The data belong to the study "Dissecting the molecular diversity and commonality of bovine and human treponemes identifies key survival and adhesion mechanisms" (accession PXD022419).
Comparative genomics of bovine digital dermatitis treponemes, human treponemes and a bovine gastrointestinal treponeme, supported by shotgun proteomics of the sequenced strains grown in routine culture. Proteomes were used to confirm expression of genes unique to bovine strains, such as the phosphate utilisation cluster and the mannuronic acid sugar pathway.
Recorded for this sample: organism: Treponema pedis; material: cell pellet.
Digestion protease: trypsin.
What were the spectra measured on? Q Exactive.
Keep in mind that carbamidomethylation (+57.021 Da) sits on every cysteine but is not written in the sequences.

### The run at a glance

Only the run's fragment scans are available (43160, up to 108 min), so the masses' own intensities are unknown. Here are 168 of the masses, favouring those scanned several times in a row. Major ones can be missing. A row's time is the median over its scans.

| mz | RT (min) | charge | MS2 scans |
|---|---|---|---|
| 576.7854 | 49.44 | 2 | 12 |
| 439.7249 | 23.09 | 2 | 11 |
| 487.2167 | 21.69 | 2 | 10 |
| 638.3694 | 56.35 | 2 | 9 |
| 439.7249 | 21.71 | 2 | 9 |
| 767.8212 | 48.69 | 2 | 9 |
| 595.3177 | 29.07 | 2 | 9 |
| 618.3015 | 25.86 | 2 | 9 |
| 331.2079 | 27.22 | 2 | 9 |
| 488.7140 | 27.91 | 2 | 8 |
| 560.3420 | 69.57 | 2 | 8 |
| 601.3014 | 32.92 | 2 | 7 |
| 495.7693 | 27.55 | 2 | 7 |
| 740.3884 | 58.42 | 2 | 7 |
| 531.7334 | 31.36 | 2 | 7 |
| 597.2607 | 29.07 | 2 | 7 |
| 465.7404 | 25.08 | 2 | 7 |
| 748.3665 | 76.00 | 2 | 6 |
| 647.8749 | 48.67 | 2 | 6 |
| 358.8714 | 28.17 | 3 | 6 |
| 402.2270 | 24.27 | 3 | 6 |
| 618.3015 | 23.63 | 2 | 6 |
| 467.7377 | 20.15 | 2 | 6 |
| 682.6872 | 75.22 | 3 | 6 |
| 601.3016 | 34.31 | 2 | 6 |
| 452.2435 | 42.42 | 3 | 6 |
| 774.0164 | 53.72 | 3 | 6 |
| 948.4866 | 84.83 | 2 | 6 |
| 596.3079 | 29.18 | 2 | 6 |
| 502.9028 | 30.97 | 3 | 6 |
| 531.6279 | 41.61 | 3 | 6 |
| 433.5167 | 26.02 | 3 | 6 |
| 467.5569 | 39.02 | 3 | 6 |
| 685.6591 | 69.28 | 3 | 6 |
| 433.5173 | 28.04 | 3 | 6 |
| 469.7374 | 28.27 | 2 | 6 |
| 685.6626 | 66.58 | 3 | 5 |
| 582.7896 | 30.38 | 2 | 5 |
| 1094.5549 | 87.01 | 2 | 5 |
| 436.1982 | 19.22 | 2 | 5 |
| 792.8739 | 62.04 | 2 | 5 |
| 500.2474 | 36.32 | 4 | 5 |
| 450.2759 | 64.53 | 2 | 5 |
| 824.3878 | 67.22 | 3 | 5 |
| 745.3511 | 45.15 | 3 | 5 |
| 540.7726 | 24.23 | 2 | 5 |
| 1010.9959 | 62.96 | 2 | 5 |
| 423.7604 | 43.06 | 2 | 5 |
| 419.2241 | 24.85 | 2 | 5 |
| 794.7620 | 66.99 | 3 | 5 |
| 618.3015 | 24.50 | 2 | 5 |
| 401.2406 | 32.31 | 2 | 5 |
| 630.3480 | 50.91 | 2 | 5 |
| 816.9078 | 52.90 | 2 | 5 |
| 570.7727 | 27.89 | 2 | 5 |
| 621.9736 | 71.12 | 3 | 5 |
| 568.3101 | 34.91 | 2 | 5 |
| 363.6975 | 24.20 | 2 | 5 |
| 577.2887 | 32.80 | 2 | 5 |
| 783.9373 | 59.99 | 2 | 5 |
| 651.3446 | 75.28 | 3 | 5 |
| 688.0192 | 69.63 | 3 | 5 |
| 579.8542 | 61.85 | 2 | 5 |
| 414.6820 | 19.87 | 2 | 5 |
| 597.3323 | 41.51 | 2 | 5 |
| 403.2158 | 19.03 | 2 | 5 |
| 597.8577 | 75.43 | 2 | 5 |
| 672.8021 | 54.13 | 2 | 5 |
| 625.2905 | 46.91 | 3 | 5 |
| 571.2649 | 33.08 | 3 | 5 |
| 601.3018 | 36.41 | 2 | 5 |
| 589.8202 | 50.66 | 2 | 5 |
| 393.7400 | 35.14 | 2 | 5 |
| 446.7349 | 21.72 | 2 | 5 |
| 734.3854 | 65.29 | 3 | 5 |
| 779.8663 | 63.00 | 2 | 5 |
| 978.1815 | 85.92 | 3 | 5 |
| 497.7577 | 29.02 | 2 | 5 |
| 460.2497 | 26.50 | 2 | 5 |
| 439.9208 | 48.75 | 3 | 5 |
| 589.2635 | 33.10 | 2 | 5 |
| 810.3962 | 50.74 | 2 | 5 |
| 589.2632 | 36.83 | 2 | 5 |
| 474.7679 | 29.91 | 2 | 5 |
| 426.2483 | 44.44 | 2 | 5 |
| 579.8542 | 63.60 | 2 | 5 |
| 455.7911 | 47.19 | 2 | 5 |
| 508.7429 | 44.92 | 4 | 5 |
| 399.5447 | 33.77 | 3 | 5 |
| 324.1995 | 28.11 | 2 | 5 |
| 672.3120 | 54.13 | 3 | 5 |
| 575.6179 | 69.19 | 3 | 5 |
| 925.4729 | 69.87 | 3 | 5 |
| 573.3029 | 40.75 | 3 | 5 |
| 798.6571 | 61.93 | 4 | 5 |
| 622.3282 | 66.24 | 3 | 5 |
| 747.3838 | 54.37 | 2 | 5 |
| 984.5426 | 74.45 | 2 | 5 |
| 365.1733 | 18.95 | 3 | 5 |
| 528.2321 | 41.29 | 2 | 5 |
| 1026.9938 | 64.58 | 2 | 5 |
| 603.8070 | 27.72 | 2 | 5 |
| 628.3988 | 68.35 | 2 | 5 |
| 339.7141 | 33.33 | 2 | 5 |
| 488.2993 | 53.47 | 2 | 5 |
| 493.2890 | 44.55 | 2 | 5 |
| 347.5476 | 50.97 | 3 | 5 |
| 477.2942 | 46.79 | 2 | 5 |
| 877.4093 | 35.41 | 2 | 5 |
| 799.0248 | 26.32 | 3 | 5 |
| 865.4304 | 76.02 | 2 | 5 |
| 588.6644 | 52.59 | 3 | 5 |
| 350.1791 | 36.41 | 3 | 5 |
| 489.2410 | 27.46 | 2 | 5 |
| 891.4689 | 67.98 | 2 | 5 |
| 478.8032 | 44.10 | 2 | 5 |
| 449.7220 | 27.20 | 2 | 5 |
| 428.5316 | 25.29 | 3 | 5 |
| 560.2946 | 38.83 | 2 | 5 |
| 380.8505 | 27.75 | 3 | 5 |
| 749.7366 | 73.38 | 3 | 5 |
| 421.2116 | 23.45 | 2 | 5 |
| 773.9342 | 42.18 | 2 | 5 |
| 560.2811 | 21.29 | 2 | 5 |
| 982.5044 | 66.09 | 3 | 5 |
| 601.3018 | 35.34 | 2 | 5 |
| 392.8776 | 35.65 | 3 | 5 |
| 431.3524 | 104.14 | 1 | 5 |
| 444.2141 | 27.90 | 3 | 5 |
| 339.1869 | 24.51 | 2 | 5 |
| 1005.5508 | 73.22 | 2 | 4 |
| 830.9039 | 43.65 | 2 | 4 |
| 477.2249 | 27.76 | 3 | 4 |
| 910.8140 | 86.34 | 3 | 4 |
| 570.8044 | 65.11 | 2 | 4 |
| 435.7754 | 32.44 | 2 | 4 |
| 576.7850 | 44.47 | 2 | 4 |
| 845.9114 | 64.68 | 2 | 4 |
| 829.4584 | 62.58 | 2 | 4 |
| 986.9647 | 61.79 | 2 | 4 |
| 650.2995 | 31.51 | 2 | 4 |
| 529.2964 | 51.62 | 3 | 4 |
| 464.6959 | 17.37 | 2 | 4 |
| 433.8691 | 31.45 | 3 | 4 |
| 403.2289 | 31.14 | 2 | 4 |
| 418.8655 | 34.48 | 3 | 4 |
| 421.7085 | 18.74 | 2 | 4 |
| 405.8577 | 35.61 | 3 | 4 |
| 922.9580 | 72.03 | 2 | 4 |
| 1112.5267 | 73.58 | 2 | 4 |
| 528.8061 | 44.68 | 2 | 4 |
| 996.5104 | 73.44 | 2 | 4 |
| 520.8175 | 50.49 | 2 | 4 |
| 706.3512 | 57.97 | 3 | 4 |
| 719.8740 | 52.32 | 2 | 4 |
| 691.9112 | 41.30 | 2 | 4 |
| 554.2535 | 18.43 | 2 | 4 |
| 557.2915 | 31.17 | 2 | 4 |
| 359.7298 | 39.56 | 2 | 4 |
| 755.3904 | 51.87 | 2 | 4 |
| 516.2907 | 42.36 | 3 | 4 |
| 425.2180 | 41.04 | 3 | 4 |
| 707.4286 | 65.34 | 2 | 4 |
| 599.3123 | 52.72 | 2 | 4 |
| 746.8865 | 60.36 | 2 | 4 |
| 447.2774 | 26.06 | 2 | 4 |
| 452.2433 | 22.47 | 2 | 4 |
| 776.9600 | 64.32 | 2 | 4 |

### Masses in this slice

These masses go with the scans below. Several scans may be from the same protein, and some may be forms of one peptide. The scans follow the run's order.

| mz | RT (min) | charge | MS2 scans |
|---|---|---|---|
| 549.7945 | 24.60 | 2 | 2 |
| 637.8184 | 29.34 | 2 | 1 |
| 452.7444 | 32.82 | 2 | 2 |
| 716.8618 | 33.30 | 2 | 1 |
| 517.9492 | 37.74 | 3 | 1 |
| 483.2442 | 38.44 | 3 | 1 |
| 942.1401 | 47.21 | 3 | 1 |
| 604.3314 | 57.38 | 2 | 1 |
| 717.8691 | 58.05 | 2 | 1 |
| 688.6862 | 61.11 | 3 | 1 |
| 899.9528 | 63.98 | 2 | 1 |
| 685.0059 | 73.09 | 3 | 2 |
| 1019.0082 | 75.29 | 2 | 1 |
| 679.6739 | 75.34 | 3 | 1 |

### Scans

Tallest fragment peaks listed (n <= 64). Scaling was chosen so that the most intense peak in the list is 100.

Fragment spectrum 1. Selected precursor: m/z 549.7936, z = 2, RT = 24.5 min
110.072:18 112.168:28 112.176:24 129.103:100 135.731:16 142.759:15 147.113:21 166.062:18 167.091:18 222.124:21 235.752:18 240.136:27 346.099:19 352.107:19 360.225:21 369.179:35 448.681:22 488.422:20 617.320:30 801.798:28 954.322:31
Annotated peaks:
mz,ion
147.113,y1
360.225,y3
617.320,y6
240.136,b2
369.179,b3
129.103,y1-H2O
222.124,b2-H2O
Peptide matches: {"(pyro)-QKELAGENVK": "fairly confident, 85%"}

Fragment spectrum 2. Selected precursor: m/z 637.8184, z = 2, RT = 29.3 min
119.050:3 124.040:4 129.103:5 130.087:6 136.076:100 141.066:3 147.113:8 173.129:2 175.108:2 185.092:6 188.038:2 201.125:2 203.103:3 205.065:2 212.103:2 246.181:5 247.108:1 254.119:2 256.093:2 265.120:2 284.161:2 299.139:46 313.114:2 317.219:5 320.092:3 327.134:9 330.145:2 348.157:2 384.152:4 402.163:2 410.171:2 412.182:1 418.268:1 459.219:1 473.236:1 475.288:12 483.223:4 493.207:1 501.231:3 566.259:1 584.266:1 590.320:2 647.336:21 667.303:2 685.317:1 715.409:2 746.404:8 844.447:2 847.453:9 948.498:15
Annotated peaks: -
Peptide matches: unassigned

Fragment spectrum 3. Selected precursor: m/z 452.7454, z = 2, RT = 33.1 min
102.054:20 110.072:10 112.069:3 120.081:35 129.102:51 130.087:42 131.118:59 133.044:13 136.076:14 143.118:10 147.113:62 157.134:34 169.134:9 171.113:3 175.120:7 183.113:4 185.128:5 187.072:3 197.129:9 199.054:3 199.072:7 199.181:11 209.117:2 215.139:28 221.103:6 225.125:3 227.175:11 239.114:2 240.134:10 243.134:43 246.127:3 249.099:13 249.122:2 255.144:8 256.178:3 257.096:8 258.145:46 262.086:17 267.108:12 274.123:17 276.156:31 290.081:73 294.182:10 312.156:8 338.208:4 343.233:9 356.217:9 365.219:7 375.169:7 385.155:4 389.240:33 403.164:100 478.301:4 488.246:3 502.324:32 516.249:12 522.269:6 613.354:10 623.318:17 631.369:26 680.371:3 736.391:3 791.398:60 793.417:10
Annotated peaks:
mz,ion
147.113,y1
276.156,y2
389.240,y3
502.324,y4
631.369,y5
791.398,y6
274.123,b2
403.164,b3
516.249,b4
129.102,y1-H2O
130.087,y1-NH3
258.145,y2-H2O
613.354,y5-H2O
385.155,b3-H2O
246.127,a2
375.169,a3
199.181,internal LL-CO
215.139,internal EL-CO
225.125,internal EL-H2O
227.175,internal LL
243.134,internal EL
262.086,internal CE-CO
290.081,internal CE
338.208,internal ELL-H2O
356.217,internal ELL
102.054,E immonium
133.044,C(cam) immonium
Peptide matches: {"LCELLEK": "confident, 99%"}

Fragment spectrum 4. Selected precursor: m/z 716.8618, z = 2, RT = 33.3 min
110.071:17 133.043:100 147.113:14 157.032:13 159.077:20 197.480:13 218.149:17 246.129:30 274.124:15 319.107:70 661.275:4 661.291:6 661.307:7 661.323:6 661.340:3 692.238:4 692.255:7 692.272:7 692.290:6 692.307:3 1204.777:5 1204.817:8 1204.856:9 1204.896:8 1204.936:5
Annotated peaks:
mz,ion
147.113,y1
218.149,y2
661.307,y6
159.077,b2
319.107,b3
133.043,C(cam) immonium
Peptide matches: {"SACIIVQNAEEAK": "leaning, 80%"}

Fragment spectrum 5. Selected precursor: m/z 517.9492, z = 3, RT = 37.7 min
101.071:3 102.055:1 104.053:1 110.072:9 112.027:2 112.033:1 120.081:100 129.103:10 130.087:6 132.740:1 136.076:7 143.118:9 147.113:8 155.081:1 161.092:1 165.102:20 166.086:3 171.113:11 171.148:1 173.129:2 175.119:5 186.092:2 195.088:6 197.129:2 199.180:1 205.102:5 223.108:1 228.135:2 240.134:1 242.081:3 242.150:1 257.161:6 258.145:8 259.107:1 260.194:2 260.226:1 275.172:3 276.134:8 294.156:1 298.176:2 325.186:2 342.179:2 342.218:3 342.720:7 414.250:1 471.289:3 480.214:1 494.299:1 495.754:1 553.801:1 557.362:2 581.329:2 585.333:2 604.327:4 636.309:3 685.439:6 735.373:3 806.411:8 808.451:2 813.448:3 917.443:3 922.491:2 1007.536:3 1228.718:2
Annotated peaks:
mz,ion
147.113,y1
275.172,y2
471.289,y4
585.333,y5
813.448,y7
1007.536,y9
553.801,y10²⁺
276.134,b2
129.103,y1-H2O
130.087,y1-NH3
257.161,y2-H2O
258.145,y2-NH3
495.754,y9-NH3²⁺
259.107,b2-NH3
143.118,internal AV-CO
171.113,internal AV
195.088,internal GH
197.129,internal PV
294.156,internal VGH
325.186,internal PVQ
101.071,Q immonium
110.072,H immonium
120.081,F immonium
Peptide matches: {"FQAVVGHLDNPVQK": "confident, 99%"}
Looks chimeric with: INNISFTVK/2 at m/z 518.30, with b2 228.135, b3 342.179, y4 494.299, y5 581.329, y7 808.451

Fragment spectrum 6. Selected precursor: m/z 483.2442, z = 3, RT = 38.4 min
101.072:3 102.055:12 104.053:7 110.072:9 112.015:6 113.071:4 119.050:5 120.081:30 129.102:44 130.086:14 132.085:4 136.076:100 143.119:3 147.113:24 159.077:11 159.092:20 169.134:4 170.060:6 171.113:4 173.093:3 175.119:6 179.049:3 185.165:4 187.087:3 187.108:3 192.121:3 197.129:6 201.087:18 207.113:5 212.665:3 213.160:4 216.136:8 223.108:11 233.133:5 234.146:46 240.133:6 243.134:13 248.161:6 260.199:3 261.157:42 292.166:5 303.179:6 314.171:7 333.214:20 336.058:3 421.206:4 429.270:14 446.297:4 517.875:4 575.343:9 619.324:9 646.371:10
Annotated peaks:
mz,ion
147.113,y1
234.146,y2
333.214,y3
446.297,y4
575.343,y5
646.371,y6
292.166,b2
421.206,b3
129.102,y1-H2O
130.086,y1-NH3
216.136,y2-H2O
429.270,y4-NH3
173.093,internal AE-CO
185.165,internal LV-CO
187.108,internal VS
201.087,internal AE
213.160,internal LV
243.134,internal EL
314.171,internal AEL
102.055,E immonium
104.053,M immonium
136.076,Y immonium
Peptide matches: {"YKEMSYAELVSK": "confident, 99%"}

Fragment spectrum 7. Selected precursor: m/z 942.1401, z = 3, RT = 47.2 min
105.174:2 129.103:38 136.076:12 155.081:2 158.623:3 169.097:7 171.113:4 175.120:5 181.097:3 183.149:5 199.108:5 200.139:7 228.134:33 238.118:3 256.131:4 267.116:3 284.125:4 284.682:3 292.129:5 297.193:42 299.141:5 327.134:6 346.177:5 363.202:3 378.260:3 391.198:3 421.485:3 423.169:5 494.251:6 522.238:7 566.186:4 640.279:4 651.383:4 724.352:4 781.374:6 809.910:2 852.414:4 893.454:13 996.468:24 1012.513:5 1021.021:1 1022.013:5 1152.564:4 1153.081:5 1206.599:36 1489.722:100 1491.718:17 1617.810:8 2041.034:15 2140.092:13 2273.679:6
Annotated peaks:
mz,ion
175.120,y1
724.352,y6
781.374,y7
391.198,y7²⁺
852.414,y8
996.468,y10
1206.599,y12
1617.810,y16
893.454,y18²⁺
2041.034,y21
1021.021,y21²⁺
2140.092,y22
228.134,b3
522.238,b5
1489.722,b15
809.910,b16²⁺
1012.513,y21-NH3²⁺
200.139,a3
155.081,internal GP
169.097,internal PA
171.113,internal AV
181.097,internal PT-H2O
199.108,internal PT
284.125,internal PGE
297.193,internal PAK
327.134,internal YY
136.076,Y immonium
Peptide matches: {"GAVMYYVGPTPAKPGEPIGSAGPTTSYR": "fairly confident, 90%"}

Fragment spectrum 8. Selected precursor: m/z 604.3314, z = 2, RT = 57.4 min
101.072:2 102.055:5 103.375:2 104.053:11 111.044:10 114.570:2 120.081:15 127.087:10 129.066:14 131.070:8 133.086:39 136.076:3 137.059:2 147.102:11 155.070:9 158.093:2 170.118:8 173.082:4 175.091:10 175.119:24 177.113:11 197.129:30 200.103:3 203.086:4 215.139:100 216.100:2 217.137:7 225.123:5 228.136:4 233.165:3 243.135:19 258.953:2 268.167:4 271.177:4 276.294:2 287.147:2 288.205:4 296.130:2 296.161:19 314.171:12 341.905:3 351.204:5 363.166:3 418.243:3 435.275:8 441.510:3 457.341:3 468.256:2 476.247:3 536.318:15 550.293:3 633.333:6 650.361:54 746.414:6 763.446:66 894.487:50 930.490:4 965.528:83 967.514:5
Annotated peaks:
mz,ion
175.119,y1
288.205,y2
435.275,y3
536.318,y4
650.361,y5
763.446,y6
894.487,y7
965.528,y8
243.135,b2
314.171,b3
158.093,y1-NH3
271.177,y2-NH3
418.243,y3-NH3
633.333,y5-NH3
746.414,y6-NH3
225.123,b2-H2O
296.161,b3-H2O
102.055,a1
215.139,a2
175.091,internal AM-CO
203.086,internal AM
216.100,internal NT
228.136,internal LN
363.166,internal NTF
104.053,M immonium
120.081,F immonium
Peptide matches: {"EIAMLNTFIR": "confident, 99%"}

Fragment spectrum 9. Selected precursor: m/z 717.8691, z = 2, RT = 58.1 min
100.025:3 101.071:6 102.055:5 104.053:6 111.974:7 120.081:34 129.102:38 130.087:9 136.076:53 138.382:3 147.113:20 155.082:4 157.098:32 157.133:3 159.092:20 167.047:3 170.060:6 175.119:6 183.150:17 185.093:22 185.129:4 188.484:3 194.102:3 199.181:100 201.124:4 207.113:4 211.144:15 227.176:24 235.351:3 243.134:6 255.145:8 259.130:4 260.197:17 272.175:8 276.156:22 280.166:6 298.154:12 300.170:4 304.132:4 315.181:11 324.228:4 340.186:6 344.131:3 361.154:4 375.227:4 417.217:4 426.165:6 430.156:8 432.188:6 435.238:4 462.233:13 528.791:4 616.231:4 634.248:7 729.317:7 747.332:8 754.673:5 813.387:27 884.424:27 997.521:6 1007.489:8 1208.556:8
Annotated peaks: -
Peptide matches: unidentified

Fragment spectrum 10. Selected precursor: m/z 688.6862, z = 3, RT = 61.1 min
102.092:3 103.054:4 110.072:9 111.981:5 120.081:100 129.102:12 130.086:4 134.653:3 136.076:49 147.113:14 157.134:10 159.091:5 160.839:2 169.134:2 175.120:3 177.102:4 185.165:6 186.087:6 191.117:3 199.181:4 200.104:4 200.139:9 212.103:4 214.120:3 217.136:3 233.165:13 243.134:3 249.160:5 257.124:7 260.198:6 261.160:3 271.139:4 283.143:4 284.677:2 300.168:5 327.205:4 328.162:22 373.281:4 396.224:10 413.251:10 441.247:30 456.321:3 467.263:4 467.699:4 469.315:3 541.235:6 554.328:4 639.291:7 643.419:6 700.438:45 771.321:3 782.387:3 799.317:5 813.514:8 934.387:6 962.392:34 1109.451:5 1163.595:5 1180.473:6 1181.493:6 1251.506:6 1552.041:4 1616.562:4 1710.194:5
Annotated peaks:
mz,ion
147.113,y1
260.198,y2
373.281,y3
643.419,y7
700.438,y8
813.514,y9
639.291,b6
799.317,b7
962.392,b8
1109.451,b9
1180.473,b10
1251.506,b11
129.102,y1-H2O
130.086,y1-NH3
217.136,a2
934.387,a8
186.087,internal GGA
200.104,internal GAA
214.120,internal AAA
257.124,internal GGAA
271.139,internal GAAA
327.205,internal AAAL
110.072,H immonium
120.081,F immonium
136.076,Y immonium
Peptide matches: {"IMEHGACYFAAIGGAAALIK": "confident, 99%"}

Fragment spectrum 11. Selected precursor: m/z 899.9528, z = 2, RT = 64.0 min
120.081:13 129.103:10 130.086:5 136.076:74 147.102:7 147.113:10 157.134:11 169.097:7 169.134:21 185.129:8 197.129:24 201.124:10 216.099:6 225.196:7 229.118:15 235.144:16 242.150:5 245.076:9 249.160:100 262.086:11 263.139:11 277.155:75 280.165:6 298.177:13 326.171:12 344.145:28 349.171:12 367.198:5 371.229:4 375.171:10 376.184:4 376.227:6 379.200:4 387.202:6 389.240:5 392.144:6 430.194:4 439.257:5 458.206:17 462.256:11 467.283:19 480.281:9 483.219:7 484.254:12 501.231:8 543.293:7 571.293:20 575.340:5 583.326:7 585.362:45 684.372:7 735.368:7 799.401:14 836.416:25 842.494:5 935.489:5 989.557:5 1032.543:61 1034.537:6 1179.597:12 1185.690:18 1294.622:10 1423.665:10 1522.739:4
Annotated peaks:
mz,ion
147.113,y1
349.171,y3
462.256,y4
575.340,y5
735.368,y6
836.416,y7
935.489,y8
1032.543,y9
1179.597,y10
1294.622,y11
1423.665,y12
1522.739,y13
277.155,b2
376.227,b3
129.103,y1-H2O
130.086,y1-NH3
249.160,a2
169.134,internal PV-CO
197.129,internal PV
201.124,internal VT
229.118,internal VE
235.144,internal YV-CO
245.076,internal ED
262.086,internal TC
263.139,internal YV
280.165,internal PVT-H2O
298.177,internal PVT
344.145,internal VED
375.171,internal TCI
392.144,internal EDF
458.206,internal PVTC
571.293,internal PVTCI
684.372,internal PVTCII
120.081,F immonium
136.076,Y immonium
Peptide matches: {"LYVEDFPVTCIIDSK": "confident, 99%"}
Looks chimeric with: AIGSDGLPVFGTVPVEIK/2 at m/z 900.00, with b2 185.129, b3 242.150, y3 389.240, b6 501.231, y5 585.362, y8 842.494, y11 1185.690

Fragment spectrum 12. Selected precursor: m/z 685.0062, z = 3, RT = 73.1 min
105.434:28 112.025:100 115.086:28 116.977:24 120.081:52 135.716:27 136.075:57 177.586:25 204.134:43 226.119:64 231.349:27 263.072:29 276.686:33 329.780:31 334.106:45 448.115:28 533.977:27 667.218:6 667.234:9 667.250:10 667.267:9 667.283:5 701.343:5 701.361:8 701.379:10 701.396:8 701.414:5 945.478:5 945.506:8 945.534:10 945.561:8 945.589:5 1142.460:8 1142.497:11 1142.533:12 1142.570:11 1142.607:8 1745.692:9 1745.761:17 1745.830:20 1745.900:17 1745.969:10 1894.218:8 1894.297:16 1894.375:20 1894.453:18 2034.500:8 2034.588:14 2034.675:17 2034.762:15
Annotated peaks:
mz,ion
204.134,y2
263.072,b2
334.106,b3
136.075,Y immonium
Peptide matches: {"M(ox)DAYTPQLLDEGLAAMIGK": "tentative, 60%"}

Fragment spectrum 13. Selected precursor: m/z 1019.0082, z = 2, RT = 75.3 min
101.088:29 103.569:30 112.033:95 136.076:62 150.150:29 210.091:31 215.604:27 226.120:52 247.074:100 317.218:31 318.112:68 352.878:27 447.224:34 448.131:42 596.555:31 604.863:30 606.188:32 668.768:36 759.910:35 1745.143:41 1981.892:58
Annotated peaks:
mz,ion
317.218,y3
247.074,b2
318.112,b3
136.076,Y immonium
Peptide matches: {"MDAYTPQLLDEGLAAMIGK": "tentative, 60%"}

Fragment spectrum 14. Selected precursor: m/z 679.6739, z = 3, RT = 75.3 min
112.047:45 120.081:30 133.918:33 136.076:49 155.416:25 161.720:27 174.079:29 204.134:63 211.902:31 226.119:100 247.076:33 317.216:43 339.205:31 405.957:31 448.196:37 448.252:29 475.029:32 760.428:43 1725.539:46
Annotated peaks:
mz,ion
204.134,y2
317.216,y3
448.252,y4
760.428,y8
247.076,b2
136.076,Y immonium
Peptide matches: {"MDAYTPQLLDEGLAAMIGK": "fairly confident, 90%"}

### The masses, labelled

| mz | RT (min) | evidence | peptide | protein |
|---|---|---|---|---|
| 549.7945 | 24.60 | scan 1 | (pyro)-QKELAGENVK | rpmC |
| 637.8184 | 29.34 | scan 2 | unassigned | - |
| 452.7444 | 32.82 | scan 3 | LCELLEK | Fumarate hydratase (S5ZPG6) |
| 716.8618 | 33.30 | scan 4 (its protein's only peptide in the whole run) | SACIIVQNAEEAK (uncertain) | ispH, if the peptide is right (rests on one peptide) |
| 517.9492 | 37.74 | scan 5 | FQAVVGHLDNPVQK | rpmC |
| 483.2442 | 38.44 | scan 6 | YKEMSYAELVSK | rpmC |
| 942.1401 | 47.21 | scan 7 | GAVMYYVGPTPAKPGEPIGSAGPTTSYR | Fumarate hydratase (S5ZPG6) |
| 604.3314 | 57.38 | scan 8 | EIAMLNTFIR | rpmC |
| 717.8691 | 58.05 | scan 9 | unassigned | - |
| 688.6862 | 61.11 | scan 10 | IMEHGACYFAAIGGAAALIK | Fumarate hydratase (S5ZPG6) |
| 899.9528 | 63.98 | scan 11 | LYVEDFPVTCIIDSK | Fumarate hydratase (S5ZPG6) |
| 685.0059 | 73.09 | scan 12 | M(ox)DAYTPQLLDEGLAAMIGK (uncertain) | Fumarate hydratase (S5ZPG6), if the peptide is right |
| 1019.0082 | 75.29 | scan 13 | MDAYTPQLLDEGLAAMIGK (uncertain) | Fumarate hydratase (S5ZPG6), if the peptide is right |
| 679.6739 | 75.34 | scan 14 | MDAYTPQLLDEGLAAMIGK | Fumarate hydratase (S5ZPG6) |

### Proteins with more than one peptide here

- Scans 1, 5, 6 and 8: 4 peptides of Large ribosomal subunit protein uL29 (rpmC, S6A262, Treponema pedis). These scans cover residues 7-18, 31-44 and 50-69 of its 69 residues.
- Scans 3, 7, 10, 11 and 14: 5 peptides of Fumarate hydratase (TPE_2043, S5ZPG6, Treponema pedis). These scans cover residues 42-48, 58-104, 115-134 and 156-170 of its 186 residues. Scans 12 and 13 may belong here too.